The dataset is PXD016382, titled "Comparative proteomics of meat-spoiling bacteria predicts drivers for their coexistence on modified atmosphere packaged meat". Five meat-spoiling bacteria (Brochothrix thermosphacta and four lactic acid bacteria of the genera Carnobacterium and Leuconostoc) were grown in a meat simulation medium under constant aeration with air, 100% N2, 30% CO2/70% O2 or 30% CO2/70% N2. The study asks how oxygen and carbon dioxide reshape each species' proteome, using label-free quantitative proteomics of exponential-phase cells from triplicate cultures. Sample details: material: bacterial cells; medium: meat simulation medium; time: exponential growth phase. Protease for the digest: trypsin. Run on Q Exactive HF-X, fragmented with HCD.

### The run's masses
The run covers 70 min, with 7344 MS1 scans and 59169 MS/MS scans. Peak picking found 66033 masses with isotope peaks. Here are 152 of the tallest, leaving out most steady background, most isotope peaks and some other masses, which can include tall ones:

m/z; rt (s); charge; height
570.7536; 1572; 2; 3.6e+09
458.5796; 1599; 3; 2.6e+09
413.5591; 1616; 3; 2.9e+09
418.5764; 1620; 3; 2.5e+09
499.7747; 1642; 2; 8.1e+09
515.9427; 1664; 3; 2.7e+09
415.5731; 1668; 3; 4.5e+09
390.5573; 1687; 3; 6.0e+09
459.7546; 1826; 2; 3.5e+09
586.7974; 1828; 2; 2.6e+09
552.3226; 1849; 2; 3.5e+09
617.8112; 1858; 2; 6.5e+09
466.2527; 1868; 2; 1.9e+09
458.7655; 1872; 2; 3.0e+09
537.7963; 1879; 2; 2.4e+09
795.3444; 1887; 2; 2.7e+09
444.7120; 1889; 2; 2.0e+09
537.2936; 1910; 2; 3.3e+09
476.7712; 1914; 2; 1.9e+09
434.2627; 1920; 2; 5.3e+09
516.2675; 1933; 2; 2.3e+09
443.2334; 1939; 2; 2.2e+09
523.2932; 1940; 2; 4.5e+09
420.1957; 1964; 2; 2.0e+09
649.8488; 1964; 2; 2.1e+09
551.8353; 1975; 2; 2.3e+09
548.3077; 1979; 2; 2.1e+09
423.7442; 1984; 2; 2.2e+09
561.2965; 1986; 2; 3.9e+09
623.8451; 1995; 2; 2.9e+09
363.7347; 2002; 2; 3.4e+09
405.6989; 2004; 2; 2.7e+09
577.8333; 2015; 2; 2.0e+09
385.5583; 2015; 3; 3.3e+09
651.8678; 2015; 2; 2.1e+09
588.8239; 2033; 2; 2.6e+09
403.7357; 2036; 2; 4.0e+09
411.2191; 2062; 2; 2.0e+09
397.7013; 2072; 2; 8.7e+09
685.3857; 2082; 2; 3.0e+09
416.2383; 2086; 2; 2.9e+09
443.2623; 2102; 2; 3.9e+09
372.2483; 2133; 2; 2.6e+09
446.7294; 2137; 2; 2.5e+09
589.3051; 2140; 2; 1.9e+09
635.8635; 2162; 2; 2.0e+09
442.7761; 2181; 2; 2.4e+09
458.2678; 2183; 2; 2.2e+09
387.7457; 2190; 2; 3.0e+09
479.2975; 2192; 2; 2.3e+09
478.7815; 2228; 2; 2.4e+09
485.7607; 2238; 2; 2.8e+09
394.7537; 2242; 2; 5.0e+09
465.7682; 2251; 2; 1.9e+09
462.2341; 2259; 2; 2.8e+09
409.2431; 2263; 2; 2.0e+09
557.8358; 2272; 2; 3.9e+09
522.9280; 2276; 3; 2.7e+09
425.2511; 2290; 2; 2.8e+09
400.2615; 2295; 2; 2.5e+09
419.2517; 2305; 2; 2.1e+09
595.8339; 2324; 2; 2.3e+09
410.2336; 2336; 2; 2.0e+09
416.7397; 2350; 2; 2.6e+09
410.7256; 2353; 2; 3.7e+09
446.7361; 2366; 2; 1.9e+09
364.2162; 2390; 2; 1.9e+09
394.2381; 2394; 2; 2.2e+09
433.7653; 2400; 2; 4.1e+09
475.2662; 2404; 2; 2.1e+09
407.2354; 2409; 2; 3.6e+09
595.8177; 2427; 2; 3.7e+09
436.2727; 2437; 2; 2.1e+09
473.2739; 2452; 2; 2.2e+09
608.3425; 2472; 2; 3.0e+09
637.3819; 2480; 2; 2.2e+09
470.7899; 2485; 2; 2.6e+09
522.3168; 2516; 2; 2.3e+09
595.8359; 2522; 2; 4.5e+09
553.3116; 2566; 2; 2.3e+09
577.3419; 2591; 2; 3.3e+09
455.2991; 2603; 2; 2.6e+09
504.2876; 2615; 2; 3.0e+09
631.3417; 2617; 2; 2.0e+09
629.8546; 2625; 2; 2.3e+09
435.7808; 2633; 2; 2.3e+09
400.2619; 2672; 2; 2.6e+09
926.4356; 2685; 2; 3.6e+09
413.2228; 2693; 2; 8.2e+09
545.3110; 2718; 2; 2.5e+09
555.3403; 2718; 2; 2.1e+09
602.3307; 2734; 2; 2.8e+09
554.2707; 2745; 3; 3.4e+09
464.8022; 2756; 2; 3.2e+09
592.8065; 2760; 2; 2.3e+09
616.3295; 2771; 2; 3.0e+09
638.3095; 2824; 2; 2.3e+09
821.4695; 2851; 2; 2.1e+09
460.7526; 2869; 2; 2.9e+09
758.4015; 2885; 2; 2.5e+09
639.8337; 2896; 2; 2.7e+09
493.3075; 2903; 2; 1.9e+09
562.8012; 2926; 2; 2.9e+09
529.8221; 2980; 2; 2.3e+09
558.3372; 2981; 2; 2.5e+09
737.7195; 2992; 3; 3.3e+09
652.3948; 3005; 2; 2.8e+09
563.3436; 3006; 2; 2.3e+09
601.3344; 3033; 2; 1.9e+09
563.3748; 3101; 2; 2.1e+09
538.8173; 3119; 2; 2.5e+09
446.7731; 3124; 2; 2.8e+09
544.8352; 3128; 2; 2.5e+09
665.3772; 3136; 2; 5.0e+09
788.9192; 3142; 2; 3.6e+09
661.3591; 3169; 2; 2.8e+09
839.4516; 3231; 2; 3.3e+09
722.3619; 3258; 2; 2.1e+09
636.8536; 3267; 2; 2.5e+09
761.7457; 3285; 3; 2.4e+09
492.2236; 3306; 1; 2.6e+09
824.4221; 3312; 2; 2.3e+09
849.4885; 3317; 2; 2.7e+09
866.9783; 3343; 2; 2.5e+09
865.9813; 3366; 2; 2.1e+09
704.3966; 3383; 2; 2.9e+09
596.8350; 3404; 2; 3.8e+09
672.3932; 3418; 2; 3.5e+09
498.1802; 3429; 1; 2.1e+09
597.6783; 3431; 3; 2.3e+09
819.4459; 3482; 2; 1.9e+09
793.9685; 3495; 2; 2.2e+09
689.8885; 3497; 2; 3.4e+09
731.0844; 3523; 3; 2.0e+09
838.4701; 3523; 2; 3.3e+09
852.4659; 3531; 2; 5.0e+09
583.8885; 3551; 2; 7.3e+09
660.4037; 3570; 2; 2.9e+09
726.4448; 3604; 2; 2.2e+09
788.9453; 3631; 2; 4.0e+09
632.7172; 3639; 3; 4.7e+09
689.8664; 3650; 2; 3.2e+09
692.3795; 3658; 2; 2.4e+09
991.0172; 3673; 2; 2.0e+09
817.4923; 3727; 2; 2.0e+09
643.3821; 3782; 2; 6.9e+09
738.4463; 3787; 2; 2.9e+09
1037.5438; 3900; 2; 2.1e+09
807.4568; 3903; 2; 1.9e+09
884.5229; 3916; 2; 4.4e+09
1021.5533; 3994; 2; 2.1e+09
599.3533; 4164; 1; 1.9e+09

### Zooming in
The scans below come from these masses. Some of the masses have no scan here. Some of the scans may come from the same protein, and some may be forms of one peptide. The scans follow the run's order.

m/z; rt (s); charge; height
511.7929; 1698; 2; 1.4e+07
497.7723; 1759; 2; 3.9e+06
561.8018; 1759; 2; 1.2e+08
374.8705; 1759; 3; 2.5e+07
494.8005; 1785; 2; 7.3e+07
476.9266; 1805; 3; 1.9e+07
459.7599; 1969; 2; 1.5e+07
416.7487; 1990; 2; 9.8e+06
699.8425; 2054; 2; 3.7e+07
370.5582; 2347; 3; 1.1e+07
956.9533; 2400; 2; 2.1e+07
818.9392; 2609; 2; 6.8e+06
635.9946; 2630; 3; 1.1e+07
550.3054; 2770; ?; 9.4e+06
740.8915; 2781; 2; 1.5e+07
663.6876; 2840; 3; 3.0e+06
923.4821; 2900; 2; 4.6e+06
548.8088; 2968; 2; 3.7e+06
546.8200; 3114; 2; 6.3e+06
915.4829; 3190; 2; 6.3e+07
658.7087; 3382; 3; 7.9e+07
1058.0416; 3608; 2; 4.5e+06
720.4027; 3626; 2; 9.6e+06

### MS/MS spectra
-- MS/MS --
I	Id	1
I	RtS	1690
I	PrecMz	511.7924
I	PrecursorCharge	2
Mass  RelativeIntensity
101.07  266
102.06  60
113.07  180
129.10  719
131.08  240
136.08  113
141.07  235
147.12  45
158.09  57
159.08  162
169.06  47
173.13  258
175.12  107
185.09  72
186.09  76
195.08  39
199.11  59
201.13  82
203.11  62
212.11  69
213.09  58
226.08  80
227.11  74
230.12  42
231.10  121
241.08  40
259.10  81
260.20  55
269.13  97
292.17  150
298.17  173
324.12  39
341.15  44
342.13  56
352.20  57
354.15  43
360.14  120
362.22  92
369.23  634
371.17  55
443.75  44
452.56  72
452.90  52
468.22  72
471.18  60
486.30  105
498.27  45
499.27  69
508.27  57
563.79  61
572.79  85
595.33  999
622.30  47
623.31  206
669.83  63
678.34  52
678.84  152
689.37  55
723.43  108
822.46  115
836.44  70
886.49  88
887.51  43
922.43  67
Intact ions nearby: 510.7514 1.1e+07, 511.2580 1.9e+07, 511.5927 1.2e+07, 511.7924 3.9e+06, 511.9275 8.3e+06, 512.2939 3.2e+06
Candidate sequences: {"SLAQHPELK": 0.90}
Peak identities: 147.12 -> y1, 260.20 -> y2, 486.30 -> y4, 822.46 -> y7, 201.13 -> b2, 129.10 -> y1-H2O, 173.13 -> a2, 101.07 -> immonium Q, 102.06 -> immonium E
Further peaks fit a co-eluting peptide: GTQTEEYKPEPPR (3+, m/z 511.26): 159.08 -> b2, 175.12 -> y1, 369.23 -> y3, 498.27 -> y4, 595.33 -> y5, 723.43 -> y6, 886.49 -> y7

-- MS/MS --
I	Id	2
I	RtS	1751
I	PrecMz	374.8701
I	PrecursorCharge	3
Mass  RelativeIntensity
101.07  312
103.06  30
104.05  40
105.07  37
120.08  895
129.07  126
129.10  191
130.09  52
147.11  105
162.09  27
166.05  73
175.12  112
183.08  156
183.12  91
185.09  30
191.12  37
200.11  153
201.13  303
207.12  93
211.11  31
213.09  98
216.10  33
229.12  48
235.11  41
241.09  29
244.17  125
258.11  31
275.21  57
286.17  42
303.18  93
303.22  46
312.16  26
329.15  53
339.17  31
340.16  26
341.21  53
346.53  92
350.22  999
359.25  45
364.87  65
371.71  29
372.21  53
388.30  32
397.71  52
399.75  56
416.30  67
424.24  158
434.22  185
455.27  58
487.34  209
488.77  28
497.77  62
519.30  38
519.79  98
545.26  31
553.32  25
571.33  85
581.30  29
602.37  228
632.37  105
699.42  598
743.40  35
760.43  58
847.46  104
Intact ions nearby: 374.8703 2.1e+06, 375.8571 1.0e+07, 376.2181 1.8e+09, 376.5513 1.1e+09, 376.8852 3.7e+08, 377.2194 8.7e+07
Candidate sequences: {"GAFSQDEIKK": 0.99}
Peak identities: 147.11 -> y1, 275.21 -> y2, 388.30 -> y3, 632.37 -> y5, 760.43 -> y6, 847.46 -> y7, 424.24 -> y7^2, 497.77 -> y8^2, 129.07 -> b2, 129.10 -> y1-H2O, 130.09 -> y1-NH3, 743.40 -> y6-NH3, 371.71 -> y6-H2O^2, 372.21 -> y6-NH3^2, 488.77 -> y8-H2O^2, 101.07 -> a2, 120.08 -> immonium F

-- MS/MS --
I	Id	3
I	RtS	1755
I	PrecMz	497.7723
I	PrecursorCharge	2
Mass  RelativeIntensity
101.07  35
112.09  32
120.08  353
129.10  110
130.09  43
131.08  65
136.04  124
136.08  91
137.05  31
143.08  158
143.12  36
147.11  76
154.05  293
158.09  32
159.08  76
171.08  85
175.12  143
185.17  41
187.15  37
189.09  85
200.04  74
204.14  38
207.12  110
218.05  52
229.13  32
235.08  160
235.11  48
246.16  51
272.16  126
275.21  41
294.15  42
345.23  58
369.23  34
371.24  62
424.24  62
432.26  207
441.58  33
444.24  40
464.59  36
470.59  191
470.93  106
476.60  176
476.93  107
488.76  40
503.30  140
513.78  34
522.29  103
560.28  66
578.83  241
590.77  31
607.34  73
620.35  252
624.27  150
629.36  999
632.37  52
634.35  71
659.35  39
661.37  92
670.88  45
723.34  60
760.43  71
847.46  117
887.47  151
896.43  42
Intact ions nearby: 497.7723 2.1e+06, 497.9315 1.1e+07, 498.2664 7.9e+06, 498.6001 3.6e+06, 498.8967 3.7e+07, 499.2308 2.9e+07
Compared with scan 2, the neutral mass is about 128.06 Da lighter. The two peak together, so the shorter may have broken off the longer in the ion source. Recurring here: that scan's y1, y2, y5, y6, y7 and y7^2.
Candidate sequences: {"FSQDEIKK": 0.80}
Peak identities: 147.11 -> y1, 275.21 -> y2, 632.37 -> y5, 760.43 -> y6, 847.46 -> y7, 424.24 -> y7^2, 235.11 -> b2, 129.10 -> y1-H2O, 130.09 -> y1-NH3, 207.12 -> a2, 488.76 -> precursor-H2O^2, 101.07 -> immonium Q, 120.08 -> immonium F

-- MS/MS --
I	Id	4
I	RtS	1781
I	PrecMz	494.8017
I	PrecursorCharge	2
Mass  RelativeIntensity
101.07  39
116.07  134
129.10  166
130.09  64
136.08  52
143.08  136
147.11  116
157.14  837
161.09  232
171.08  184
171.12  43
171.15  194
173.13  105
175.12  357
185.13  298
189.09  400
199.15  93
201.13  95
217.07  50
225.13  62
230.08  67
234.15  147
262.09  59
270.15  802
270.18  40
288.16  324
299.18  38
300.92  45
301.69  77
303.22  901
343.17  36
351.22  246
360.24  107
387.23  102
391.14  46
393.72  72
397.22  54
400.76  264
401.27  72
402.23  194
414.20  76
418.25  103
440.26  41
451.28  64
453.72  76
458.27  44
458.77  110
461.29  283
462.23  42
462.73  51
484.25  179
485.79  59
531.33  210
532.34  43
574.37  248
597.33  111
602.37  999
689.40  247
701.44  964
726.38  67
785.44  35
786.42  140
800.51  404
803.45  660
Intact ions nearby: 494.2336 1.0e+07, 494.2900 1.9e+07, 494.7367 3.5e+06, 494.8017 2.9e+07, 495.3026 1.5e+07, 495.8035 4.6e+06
Candidate sequences: {"STVVALDKR": 0.99}
Peak identities: 175.12 -> y1, 303.22 -> y2, 418.25 -> y3, 531.33 -> y4, 602.37 -> y5, 301.69 -> y5^2, 701.44 -> y6, 351.22 -> y6^2, 800.51 -> y7, 400.76 -> y7^2, 451.28 -> y8^2, 189.09 -> b2, 288.16 -> b3, 387.23 -> b4, 458.27 -> b5, 171.08 -> b2-H2O, 270.15 -> b3-H2O, 440.26 -> b5-H2O, 161.09 -> a2, 485.79 -> precursor-H2O^2, 157.14 -> AL-CO internal, 171.12 -> VA internal, 171.15 -> VV-CO internal, 173.13 -> TV-CO internal, 185.13 -> AL internal, 199.15 -> VV internal, 201.13 -> TV internal, 270.18 -> VVA internal
Further peaks fit a co-eluting peptide: M(+15.99)NELSYSK (2+, m/z 494.23): 147.11 -> y1, 234.15 -> y2, 262.09 -> b2, 391.14 -> b3, 484.25 -> y4, 597.33 -> y5, 726.38 -> y6

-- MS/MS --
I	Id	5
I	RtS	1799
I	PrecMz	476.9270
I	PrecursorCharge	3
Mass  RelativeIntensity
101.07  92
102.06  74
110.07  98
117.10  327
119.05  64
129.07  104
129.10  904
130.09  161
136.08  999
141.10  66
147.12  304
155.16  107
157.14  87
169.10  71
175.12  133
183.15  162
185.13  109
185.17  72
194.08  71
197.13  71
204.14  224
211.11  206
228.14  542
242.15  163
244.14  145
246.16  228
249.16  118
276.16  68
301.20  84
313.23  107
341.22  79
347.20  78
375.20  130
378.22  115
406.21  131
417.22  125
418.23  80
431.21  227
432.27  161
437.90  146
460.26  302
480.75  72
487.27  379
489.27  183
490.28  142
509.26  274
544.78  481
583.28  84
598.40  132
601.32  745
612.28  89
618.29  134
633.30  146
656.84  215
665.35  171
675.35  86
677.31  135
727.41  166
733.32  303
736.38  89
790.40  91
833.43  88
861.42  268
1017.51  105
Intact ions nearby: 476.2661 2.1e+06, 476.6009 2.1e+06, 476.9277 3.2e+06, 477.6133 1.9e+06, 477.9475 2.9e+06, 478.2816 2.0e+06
Candidate sequences: {"VQLAGVKDQDEAR": 0.99}
Peak identities: 175.12 -> y1, 246.16 -> y2, 375.20 -> y3, 618.29 -> y5, 733.32 -> y6, 861.42 -> y7, 431.21 -> y7^2, 480.75 -> y8^2, 1017.51 -> y9, 509.26 -> y9^2, 544.78 -> y10^2, 601.32 -> y11^2, 665.35 -> y12^2, 228.14 -> b2, 341.22 -> b3, 656.84 -> y12-NH3^2, 211.11 -> b2-NH3, 313.23 -> a3, 242.15 -> LAG internal, 101.07 -> immonium Q, 102.06 -> immonium E

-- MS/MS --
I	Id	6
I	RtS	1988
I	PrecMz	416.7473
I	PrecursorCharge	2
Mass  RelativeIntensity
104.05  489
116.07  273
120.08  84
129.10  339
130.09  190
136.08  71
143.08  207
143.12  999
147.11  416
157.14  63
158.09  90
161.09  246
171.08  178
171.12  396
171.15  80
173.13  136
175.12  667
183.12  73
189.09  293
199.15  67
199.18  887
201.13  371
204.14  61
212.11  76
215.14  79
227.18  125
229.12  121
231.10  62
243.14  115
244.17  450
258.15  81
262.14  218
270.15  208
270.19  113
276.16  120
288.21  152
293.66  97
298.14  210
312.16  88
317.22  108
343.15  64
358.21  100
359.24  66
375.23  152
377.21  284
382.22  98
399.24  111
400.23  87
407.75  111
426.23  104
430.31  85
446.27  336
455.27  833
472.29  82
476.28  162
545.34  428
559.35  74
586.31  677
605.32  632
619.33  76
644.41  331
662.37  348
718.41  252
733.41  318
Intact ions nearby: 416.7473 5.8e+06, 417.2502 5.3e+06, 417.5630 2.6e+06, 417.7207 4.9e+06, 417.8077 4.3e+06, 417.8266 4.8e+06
Relative to scan 4, this peptide measures about 156.11 Da lighter. The peaks in common include that scan's b2. Shifted by that mass: that scan's y2 to 147.11 (y1 here), y3 to 262.14 (y2 here), y4 to 375.23 (y3 here), y5 to 446.27 (y4 here), y6 to 545.34 (y5 here).
Candidate sequences: {"STVVALDK": 0.99}
Peak identities: 147.11 -> y1, 262.14 -> y2, 375.23 -> y3, 446.27 -> y4, 545.34 -> y5, 644.41 -> y6, 189.09 -> b2, 129.10 -> y1-H2O, 130.09 -> y1-NH3, 171.08 -> b2-H2O, 270.15 -> b3-H2O, 161.09 -> a2, 407.75 -> precursor-H2O^2, 270.19 -> VVA internal

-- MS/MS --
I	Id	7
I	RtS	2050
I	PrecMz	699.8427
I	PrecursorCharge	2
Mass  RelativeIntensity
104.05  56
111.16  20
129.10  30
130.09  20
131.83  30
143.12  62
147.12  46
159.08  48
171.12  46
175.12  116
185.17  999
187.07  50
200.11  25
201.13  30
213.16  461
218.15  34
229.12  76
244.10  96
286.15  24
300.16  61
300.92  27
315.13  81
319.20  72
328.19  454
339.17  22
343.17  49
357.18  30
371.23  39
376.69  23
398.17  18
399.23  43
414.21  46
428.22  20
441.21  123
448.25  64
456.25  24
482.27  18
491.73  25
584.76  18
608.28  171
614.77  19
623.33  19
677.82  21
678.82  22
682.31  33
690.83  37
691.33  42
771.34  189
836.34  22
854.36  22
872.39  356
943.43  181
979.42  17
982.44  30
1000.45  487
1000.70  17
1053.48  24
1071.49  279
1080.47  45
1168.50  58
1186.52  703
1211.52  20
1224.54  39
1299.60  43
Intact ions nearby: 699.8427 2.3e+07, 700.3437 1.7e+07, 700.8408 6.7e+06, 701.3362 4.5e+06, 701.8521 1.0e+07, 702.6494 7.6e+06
Candidate sequences: {"VLDAGATYC(+57.02)ETAK": 0.99}
Peak identities: 147.12 -> y1, 218.15 -> y2, 319.20 -> y3, 448.25 -> y4, 608.28 -> y5, 771.34 -> y6, 872.39 -> y7, 943.43 -> y8, 1000.45 -> y9, 1071.49 -> y10, 1186.52 -> y11, 1299.60 -> y12, 213.16 -> b2, 328.19 -> b3, 399.23 -> b4, 456.25 -> b5, 129.10 -> y1-H2O, 130.09 -> y1-NH3, 201.13 -> y2-NH3, 982.44 -> y9-H2O, 491.73 -> y9-H2O^2, 1053.48 -> y10-H2O, 1168.50 -> y11-H2O, 584.76 -> y11-H2O^2, 185.17 -> a2, 371.23 -> a4, 691.33 -> precursor-NH3^2, 159.08 -> DA-CO internal, 187.07 -> DA internal, 200.11 -> AGA internal, 229.12 -> LD internal, 244.10 -> DAG internal, 300.16 -> LDA internal, 315.13 -> DAGA internal, 357.18 -> LDAG internal

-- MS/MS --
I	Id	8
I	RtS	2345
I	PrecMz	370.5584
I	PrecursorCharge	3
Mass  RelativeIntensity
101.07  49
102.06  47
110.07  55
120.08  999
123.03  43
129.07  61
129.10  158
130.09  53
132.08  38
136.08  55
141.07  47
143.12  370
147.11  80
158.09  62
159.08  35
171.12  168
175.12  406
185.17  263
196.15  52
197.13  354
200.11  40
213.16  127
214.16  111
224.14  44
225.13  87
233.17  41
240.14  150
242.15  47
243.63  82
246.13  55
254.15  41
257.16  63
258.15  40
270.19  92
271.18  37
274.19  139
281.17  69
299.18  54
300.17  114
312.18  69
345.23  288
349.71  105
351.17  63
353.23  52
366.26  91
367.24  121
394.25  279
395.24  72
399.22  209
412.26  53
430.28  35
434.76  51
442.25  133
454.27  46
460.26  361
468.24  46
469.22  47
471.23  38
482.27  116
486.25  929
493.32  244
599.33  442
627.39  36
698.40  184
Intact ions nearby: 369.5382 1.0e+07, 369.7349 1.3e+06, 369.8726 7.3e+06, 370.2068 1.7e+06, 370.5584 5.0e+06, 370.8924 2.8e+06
Candidate sequences: {"QLGIVLSSHR": 0.99}
Peak identities: 175.12 -> y1, 312.18 -> y2, 399.22 -> y3, 200.11 -> y3^2, 486.25 -> y4, 243.63 -> y4^2, 599.33 -> y5, 300.17 -> y5^2, 698.40 -> y6, 349.71 -> y6^2, 434.76 -> y8^2, 242.15 -> b2, 299.18 -> b3, 412.26 -> b4, 158.09 -> y1-NH3, 468.24 -> y4-H2O, 469.22 -> y4-NH3, 224.14 -> b2-H2O, 225.13 -> b2-NH3, 281.17 -> b3-H2O, 394.25 -> b4-H2O, 493.32 -> b5-H2O, 101.07 -> a1, 214.16 -> a2, 271.18 -> a3, 143.12 -> LG-CO internal, 171.12 -> LG internal, 185.17 -> IV-CO internal, 213.16 -> IV internal, 270.19 -> GIV internal, 110.07 -> immonium H

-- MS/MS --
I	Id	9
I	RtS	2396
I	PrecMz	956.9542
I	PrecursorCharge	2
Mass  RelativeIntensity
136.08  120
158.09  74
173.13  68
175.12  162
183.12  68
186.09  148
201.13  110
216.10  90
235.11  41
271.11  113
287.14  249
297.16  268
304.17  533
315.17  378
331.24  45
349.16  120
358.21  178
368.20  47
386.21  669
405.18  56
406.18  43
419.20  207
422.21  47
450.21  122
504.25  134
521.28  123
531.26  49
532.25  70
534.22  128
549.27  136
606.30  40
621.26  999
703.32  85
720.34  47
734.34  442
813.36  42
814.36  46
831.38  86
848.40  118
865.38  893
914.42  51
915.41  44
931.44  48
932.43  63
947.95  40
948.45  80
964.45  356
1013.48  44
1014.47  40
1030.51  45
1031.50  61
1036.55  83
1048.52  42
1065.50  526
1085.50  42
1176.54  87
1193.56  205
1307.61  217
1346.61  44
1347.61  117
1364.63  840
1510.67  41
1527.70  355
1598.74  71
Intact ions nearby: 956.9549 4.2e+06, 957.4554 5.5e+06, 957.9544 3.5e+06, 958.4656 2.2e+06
Candidate sequences: {"VTNAYGNQTVMISDDER": 0.99}
Peak identities: 175.12 -> y1, 304.17 -> y2, 419.20 -> y3, 534.22 -> y4, 621.26 -> y5, 734.34 -> y6, 865.38 -> y7, 964.45 -> y8, 1065.50 -> y9, 1193.56 -> y10, 1307.61 -> y11, 1364.63 -> y12, 1527.70 -> y13, 1598.74 -> y14, 201.13 -> b2, 315.17 -> b3, 386.21 -> b4, 549.27 -> b5, 606.30 -> b6, 720.34 -> b7, 848.40 -> b8, 1048.52 -> b10, 158.09 -> y1-NH3, 287.14 -> y2-NH3, 1176.54 -> y10-NH3, 1346.61 -> y12-H2O, 1347.61 -> y12-NH3, 1510.67 -> y13-NH3, 183.12 -> b2-H2O, 297.16 -> b3-H2O, 368.20 -> b4-H2O, 531.26 -> b5-H2O, 532.25 -> b5-NH3, 703.32 -> b7-NH3, 831.38 -> b8-NH3, 931.44 -> b9-H2O, 932.43 -> b9-NH3, 1030.51 -> b10-H2O, 1031.50 -> b10-NH3, 173.13 -> a2, 358.21 -> a4, 521.28 -> a5, 947.95 -> precursor-H2O^2, 186.09 -> NA internal, 216.10 -> TN internal, 235.11 -> AY internal, 349.16 -> NAY internal, 406.18 -> NAYG internal, 450.21 -> TNAY internal, 136.08 -> immonium Y, 948.45 -> precursor-H2O^2 iso1

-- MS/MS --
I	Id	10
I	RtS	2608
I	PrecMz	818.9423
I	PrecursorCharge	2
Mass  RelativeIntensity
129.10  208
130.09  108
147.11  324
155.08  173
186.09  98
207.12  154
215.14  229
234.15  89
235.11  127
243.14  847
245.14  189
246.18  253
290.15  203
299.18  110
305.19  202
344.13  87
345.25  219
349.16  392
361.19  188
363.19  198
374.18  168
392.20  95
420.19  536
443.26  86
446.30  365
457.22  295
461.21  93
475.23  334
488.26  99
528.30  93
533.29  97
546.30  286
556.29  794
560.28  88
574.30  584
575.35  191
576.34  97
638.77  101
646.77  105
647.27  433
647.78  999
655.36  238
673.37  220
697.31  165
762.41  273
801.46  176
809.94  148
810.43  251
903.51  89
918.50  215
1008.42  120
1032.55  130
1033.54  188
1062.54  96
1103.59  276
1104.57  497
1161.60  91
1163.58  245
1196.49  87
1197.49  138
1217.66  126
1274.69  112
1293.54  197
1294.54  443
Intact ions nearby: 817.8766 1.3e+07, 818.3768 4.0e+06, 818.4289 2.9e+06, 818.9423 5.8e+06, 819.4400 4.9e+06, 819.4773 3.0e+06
Candidate sequences: {"AYNAIANGVGETAVSAK with an M+1 precursor": 0.90}
Peak identities: 147.11 -> y1, 305.19 -> y3, 576.34 -> y6, 762.41 -> y8, 918.50 -> y10, 1032.55 -> y11, 1103.59 -> y12, 235.11 -> b2, 349.16 -> b3, 420.19 -> b4, 129.10 -> y1-H2O, 130.09 -> y1-NH3, 207.12 -> a2, 392.20 -> a4
Further peaks fit a co-eluting peptide: AFAAITTNTVGEAQSR (2+, m/z 818.93): 290.15 -> b3, 361.19 -> b4, 1062.54 -> y10, 1163.58 -> y11

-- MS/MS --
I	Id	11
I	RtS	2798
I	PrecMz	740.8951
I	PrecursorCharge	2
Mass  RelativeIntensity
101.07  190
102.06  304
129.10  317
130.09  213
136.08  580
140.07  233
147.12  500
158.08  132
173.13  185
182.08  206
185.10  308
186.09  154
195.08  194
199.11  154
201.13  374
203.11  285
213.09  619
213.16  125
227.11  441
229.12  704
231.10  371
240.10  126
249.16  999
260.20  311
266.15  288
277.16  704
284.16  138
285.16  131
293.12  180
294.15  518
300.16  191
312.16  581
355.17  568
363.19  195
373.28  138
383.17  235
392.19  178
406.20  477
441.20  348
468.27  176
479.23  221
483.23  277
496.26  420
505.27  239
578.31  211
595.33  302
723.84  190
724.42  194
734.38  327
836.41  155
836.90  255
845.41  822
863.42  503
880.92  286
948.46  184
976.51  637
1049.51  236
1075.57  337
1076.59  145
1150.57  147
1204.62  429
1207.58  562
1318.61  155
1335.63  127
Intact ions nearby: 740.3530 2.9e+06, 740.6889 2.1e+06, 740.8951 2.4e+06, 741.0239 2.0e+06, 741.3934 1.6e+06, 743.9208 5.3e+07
Candidate sequences: {"LYEVLENSGLSEK": 0.90}
Peak identities: 147.12 -> y1, 363.19 -> y3, 734.38 -> y7, 863.42 -> y8, 976.51 -> y9, 1075.57 -> y10, 1204.62 -> y11, 277.16 -> b2, 406.20 -> b3, 505.27 -> b4, 129.10 -> y1-H2O, 130.09 -> y1-NH3, 845.41 -> y8-H2O, 249.16 -> a2, 392.19 -> YEV internal, 102.06 -> immonium E, 136.08 -> immonium Y

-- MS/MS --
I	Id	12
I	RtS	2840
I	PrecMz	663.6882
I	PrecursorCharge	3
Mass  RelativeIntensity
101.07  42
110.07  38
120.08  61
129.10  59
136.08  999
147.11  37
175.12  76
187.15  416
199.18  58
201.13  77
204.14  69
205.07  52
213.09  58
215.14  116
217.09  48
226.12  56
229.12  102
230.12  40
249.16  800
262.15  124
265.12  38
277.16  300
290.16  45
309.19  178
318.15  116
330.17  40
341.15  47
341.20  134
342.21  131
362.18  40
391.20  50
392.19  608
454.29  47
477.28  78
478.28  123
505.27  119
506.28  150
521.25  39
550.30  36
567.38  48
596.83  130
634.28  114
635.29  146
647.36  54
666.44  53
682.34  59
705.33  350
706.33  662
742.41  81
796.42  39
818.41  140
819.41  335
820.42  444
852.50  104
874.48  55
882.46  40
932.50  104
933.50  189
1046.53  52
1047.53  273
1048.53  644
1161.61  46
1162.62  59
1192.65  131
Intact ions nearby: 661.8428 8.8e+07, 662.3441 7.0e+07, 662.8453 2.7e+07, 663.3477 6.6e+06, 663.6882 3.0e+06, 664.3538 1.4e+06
Candidate sequences: {"TIM(+15.99)GLYTPDQGEVLIHGK with an M+1 precursor": 0.95}
Peak identities: 147.11 -> y1, 204.14 -> y2, 341.20 -> y3, 666.44 -> y6, 852.50 -> y8, 1192.65 -> y11, 596.83 -> y11^2, 647.36 -> y12^2, 215.14 -> b2, 362.18 -> b3, 129.10 -> y1-H2O, 187.15 -> a2, 318.15 -> IM(+15.99)G internal, 341.15 -> PDQ internal, 342.21 -> EVL internal, 101.07 -> immonium Q, 110.07 -> immonium H, 136.08 -> immonium Y

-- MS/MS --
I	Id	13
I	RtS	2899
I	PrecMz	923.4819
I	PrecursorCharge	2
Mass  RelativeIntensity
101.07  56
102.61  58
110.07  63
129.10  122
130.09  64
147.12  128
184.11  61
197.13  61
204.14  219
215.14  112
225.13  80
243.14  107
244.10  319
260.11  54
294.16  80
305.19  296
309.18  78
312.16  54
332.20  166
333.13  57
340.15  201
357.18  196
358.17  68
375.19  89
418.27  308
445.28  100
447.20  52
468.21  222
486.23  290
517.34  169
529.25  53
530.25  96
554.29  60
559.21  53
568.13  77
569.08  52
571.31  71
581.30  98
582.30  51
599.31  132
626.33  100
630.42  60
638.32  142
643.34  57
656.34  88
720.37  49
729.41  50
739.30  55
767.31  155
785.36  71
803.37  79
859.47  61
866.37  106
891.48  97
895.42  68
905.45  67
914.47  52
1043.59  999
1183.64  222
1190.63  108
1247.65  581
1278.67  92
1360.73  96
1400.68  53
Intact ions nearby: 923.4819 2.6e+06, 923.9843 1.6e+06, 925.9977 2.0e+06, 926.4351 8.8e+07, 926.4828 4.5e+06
Candidate sequences: {"ELDQIGM(+15.99)PSNDIVLTGK": 0.99}
Peak identities: 147.12 -> y1, 204.14 -> y2, 305.19 -> y3, 418.27 -> y4, 517.34 -> y5, 630.42 -> y6, 1043.59 -> y10, 1190.63 -> y11, 1247.65 -> y12, 1360.73 -> y13, 243.14 -> b2, 358.17 -> b3, 486.23 -> b4, 599.31 -> b5, 656.34 -> b6, 803.37 -> b7, 129.10 -> y1-H2O, 130.09 -> y1-NH3, 1183.64 -> y12-CH4SO, 225.13 -> b2-H2O, 340.15 -> b3-H2O, 468.21 -> b4-H2O, 581.30 -> b5-H2O, 638.32 -> b6-H2O, 785.36 -> b7-H2O, 215.14 -> a2, 571.31 -> a5, 891.48 -> precursor-CH4SO^2, 914.47 -> precursor-H2O^2, 244.10 -> DQ internal, 357.18 -> LDQ internal, 626.33 -> PSNDIV internal, 101.07 -> immonium Q

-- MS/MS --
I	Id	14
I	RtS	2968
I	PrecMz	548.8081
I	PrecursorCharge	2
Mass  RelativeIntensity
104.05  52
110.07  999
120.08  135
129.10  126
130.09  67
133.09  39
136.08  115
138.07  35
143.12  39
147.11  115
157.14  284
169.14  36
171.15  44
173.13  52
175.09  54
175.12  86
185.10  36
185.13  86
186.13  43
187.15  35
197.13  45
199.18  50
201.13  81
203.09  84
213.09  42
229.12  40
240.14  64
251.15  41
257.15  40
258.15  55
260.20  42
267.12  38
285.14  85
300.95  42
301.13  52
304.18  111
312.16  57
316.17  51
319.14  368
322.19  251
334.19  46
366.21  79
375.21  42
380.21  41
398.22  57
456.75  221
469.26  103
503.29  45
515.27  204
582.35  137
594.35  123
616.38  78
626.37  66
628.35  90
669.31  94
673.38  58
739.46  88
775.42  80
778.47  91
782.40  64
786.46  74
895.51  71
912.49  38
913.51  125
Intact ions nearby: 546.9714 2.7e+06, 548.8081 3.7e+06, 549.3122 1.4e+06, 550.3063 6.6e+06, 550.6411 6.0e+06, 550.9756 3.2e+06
Candidate sequences: {"ALHFLPVHY": 0.98}
Peak identities: 319.14 -> y2, 515.27 -> y4, 628.35 -> y5, 775.42 -> y6, 456.75 -> y7^2, 185.13 -> b2, 322.19 -> b3, 469.26 -> b4, 582.35 -> b5, 778.47 -> b7, 301.13 -> y2-H2O, 304.18 -> b3-H2O, 157.14 -> a2, 169.14 -> PV-CO internal, 197.13 -> PV internal, 251.15 -> LH internal, 257.15 -> HF-CO internal, 285.14 -> HF internal, 334.19 -> PVH internal, 398.22 -> LHF internal, 110.07 -> immonium H, 120.08 -> immonium F, 136.08 -> immonium Y

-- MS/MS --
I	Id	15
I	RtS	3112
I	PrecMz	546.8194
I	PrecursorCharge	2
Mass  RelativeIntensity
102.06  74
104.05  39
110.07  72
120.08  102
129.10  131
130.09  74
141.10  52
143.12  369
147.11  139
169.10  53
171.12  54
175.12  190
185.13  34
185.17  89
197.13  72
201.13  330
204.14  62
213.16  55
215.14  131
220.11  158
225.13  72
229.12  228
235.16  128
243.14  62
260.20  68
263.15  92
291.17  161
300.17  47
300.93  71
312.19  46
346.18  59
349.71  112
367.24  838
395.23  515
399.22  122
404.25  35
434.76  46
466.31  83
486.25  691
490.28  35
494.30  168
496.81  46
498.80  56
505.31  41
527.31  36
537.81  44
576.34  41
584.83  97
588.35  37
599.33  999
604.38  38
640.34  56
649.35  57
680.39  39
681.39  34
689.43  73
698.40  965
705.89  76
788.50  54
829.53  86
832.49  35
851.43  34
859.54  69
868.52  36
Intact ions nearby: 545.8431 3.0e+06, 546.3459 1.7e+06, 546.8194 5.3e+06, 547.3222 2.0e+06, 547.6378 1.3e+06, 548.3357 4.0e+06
Against scan 8, the neutral mass is about 17.03 Da lighter. Recurring here: scan 8's y2, y3, y4, y5, y5^2, y6, y6^2 and y8^2. Moved by the same mass: scan 8's b2 to 225.13, b4 to 395.23.
Candidate sequences: {"(-17.03)-QLGIVLSSHR": 0.99}
Peak identities: 175.12 -> y1, 312.19 -> y2, 399.22 -> y3, 486.25 -> y4, 599.33 -> y5, 300.17 -> y5^2, 698.40 -> y6, 349.71 -> y6^2, 868.52 -> y8, 434.76 -> y8^2, 225.13 -> b2, 395.23 -> b4, 494.30 -> b5, 680.39 -> y6-H2O, 197.13 -> a2, 367.24 -> a4, 466.31 -> a5, 537.81 -> precursor-H2O^2, 143.12 -> LG-CO internal, 171.12 -> LG internal, 185.17 -> IV-CO internal, 201.13 -> LS internal, 213.16 -> IV internal, 110.07 -> immonium H

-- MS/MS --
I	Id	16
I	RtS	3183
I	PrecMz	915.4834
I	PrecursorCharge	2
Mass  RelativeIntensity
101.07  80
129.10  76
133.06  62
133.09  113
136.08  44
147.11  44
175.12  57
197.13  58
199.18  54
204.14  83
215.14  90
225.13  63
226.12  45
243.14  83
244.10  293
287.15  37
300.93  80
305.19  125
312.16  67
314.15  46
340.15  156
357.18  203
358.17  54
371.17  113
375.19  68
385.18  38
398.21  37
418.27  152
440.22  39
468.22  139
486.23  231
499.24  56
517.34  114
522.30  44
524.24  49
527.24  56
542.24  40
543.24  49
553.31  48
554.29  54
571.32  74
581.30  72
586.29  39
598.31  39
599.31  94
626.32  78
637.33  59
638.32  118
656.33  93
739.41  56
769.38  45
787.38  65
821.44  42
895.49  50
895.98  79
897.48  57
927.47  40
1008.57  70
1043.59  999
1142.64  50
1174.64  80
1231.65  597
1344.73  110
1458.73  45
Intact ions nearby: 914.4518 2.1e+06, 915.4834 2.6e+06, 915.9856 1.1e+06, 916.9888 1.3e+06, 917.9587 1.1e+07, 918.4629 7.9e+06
Relative to scan 13, this peptide measures about 16.00 Da lighter. The peaks in common include scan 13's b5, b6, y1, y2, y3, y4, y5 and y10. Shifted by that mass: scan 13's b7 to 787.38, y11 to 1174.64, y12 to 1231.65, y13 to 1344.73.
Candidate sequences: {"ELDQIGMPSNDIVLTGK": 0.99}
Peak identities: 147.11 -> y1, 204.14 -> y2, 305.19 -> y3, 418.27 -> y4, 517.34 -> y5, 1043.59 -> y10, 522.30 -> y10^2, 1174.64 -> y11, 1231.65 -> y12, 1344.73 -> y13, 243.14 -> b2, 358.17 -> b3, 486.23 -> b4, 599.31 -> b5, 656.33 -> b6, 787.38 -> b7, 129.10 -> y1-H2O, 225.13 -> b2-H2O, 340.15 -> b3-H2O, 468.22 -> b4-H2O, 581.30 -> b5-H2O, 638.32 -> b6-H2O, 215.14 -> a2, 571.32 -> a5, 244.10 -> DQ internal, 357.18 -> LDQ internal, 626.32 -> PSNDIV internal, 101.07 -> immonium Q

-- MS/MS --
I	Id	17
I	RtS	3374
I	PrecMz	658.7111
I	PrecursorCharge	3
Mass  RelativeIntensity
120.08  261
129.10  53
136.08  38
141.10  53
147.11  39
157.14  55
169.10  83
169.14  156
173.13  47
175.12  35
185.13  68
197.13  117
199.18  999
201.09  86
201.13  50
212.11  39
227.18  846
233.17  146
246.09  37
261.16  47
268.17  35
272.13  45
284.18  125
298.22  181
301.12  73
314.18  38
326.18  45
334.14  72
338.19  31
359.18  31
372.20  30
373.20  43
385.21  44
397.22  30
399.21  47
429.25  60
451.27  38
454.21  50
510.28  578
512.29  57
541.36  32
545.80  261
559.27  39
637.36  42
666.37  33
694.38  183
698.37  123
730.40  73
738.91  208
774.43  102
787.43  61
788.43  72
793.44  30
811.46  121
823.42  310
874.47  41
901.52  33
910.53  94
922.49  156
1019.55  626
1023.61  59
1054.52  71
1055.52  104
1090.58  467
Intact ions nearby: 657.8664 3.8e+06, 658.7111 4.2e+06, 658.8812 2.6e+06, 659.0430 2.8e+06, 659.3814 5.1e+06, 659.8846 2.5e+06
Candidate sequences: {"ILAEAPNNQLVIWLDHK": 0.99}
Peak identities: 147.11 -> y1, 284.18 -> y2, 399.21 -> y3, 512.29 -> y4, 698.37 -> y5, 811.46 -> y6, 910.53 -> y7, 1023.61 -> y8, 738.91 -> y12^2, 774.43 -> y13^2, 874.47 -> y15^2, 227.18 -> b2, 298.22 -> b3, 129.10 -> y1-H2O, 730.40 -> y12-NH3^2, 199.18 -> a2, 141.10 -> AP-CO internal, 157.14 -> LA-CO internal, 169.10 -> AP internal, 185.13 -> LA internal, 201.09 -> AE internal, 212.11 -> PN internal, 272.13 -> AEA internal, 314.18 -> LAE internal, 385.21 -> LAEA internal, 454.21 -> PNNQ internal, 666.37 -> PNNQLV internal

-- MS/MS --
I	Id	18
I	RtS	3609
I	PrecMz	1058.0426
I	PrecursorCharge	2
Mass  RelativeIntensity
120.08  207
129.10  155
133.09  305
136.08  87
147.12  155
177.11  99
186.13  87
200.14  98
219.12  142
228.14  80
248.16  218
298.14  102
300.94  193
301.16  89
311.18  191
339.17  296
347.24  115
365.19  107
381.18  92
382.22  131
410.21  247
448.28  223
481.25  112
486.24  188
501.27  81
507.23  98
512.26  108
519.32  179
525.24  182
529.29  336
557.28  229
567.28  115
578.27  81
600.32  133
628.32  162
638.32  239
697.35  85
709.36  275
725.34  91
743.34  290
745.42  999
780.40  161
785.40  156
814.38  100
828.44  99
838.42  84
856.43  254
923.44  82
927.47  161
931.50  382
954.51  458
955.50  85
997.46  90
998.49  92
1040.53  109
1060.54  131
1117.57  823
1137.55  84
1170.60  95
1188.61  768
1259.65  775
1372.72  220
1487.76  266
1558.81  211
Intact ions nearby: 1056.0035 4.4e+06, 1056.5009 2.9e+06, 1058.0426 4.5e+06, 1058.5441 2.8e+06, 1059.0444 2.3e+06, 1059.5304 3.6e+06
Candidate sequences: {"FAAN(-17.03)GLADLAAGEWPEATVTK": 0.70}
Peak identities: 147.12 -> y1, 248.16 -> y2, 347.24 -> y3, 448.28 -> y4, 519.32 -> y5, 745.42 -> y7, 931.50 -> y8, 1060.54 -> y9, 1117.57 -> y10, 1188.61 -> y11, 1259.65 -> y12, 1372.72 -> y13, 1487.76 -> y14, 1558.81 -> y15, 219.12 -> b2, 557.28 -> b6, 628.32 -> b7, 743.34 -> b8, 856.43 -> b9, 927.47 -> b10, 129.10 -> y1-H2O, 1170.60 -> y11-H2O, 725.34 -> b8-H2O, 838.42 -> b9-H2O, 529.29 -> a6, 600.32 -> a7, 298.14 -> PEA internal, 339.17 -> AN(-17.03)GL internal, 120.08 -> immonium F

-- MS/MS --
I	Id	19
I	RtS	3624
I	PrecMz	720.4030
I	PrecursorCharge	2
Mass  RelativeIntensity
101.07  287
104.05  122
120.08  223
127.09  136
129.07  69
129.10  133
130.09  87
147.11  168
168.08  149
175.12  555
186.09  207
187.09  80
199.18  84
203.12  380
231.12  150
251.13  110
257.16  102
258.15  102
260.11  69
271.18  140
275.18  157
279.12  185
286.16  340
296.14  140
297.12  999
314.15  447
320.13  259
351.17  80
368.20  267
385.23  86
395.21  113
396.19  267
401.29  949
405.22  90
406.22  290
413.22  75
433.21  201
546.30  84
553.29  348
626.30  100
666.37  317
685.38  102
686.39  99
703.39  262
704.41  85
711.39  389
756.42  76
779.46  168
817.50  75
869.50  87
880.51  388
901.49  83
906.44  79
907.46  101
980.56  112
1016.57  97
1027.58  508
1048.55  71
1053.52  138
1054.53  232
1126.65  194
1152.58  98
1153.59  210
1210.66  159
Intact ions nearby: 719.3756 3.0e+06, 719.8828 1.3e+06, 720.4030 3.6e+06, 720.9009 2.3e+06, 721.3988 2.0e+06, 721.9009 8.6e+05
Candidate sequences: {"QGQVFTILFMQK": 0.99}
Peak identities: 147.11 -> y1, 275.18 -> y2, 406.22 -> y3, 553.29 -> y4, 666.37 -> y5, 779.46 -> y6, 880.51 -> y7, 1027.58 -> y8, 1126.65 -> y9, 186.09 -> b2, 314.15 -> b3, 413.22 -> b4, 129.10 -> y1-H2O, 130.09 -> y1-NH3, 257.16 -> y2-H2O, 258.15 -> y2-NH3, 168.08 -> b2-H2O, 296.14 -> b3-H2O, 297.12 -> b3-NH3, 395.21 -> b4-H2O, 396.19 -> b4-NH3, 756.42 -> b7-H2O, 869.50 -> b8-H2O, 1016.57 -> b9-H2O, 101.07 -> a1, 711.39 -> precursor-H2O^2, 251.13 -> FM-CO internal, 260.11 -> MQ internal, 279.12 -> FM internal, 104.05 -> immonium M, 120.08 -> immonium F
Further peaks fit a co-eluting peptide: MVTEYLLMEAIK (2+, m/z 720.89): 231.12 -> b2, 704.41 -> y6, 817.50 -> y7, 980.56 -> y8, 1210.66 -> y10

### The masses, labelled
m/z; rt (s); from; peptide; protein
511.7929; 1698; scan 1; SLAQHPELK; ABC transporter ATP-binding protein (A0A1D2K9G5)
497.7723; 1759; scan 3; FSQDEIKK (uncertain); secF, if the peptide is right
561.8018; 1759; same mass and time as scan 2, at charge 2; GAFSQDEIKK; secF
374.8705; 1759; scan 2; GAFSQDEIKK; secF
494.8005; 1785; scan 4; STVVALDKR; secF
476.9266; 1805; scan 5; VQLAGVKDQDEAR; secF
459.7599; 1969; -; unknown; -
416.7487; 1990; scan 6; STVVALDK; secF
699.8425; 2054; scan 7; VLDAGATYC(+57.02)ETAK; ohaC
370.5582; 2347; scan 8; QLGIVLSSHR; ABC transporter ATP-binding protein (A0A1D2K9G5)
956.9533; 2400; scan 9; VTNAYGNQTVMISDDER; Lactate utilization protein C (A0A291BZ09)
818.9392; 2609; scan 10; AYNAIANGVGETAVSAK with an M+1 precursor; pgm
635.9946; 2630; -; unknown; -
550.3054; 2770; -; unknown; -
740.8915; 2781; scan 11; LYEVLENSGLSEK; ohaC
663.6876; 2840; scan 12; TIM(+15.99)GLYTPDQGEVLIHGK with an M+1 precursor; ABC transporter ATP-binding protein (A0A1D2K9G5)
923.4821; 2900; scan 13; ELDQIGM(+15.99)PSNDIVLTGK; secF
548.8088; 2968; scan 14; ALHFLPVHY; Lactate utilization protein C (A0A291BZ09)
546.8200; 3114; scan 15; (-17.03)-QLGIVLSSHR; ABC transporter ATP-binding protein (A0A1D2K9G5)
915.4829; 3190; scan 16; ELDQIGMPSNDIVLTGK; secF
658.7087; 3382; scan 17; ILAEAPNNQLVIWLDHK; secF
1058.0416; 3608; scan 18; FAAN(-17.03)GLADLAAGEWPEATVTK (uncertain); Lactate utilization protein C (A0A291BZ09), if the peptide is right
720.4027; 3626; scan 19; QGQVFTILFMQK; ABC transporter ATP-binding protein (A0A1D2K9G5)

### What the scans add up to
- Scans 1, 8, 12, 15 and 19: 4 peptides of ABC transporter ATP-binding protein (BTBSAS_40018, A0A1D2K9G5). These scans cover residues 45-71, 176-185 and 243-254 of its 290 residues.
- Scans 2, 4, 5, 6, 13, 16 and 17: 6 peptides of Multifunctional fusion protein (secF, A0A1D2LTY8). These scans cover residues 65-73, 94-106, 165-181, 505-521 and 532-541 of its 756 residues. Scan 3 may belong here too.
- Scans 7 and 11: 2 peptides of Beta-hydroxyacid dehydrogenase (Acts on 3-hydroxypropionate with NADP) (ohaC, A0A1D2LZN7). These scans cover residues 40-52 and 264-276 of its 289 residues.
- Scans 9 and 14: 2 peptides of Lactate utilization protein C (CNY62_08475, A0A291BZ09). These scans cover residues 82-98 and 165-173 of its 240 residues. Scan 18 may belong here too.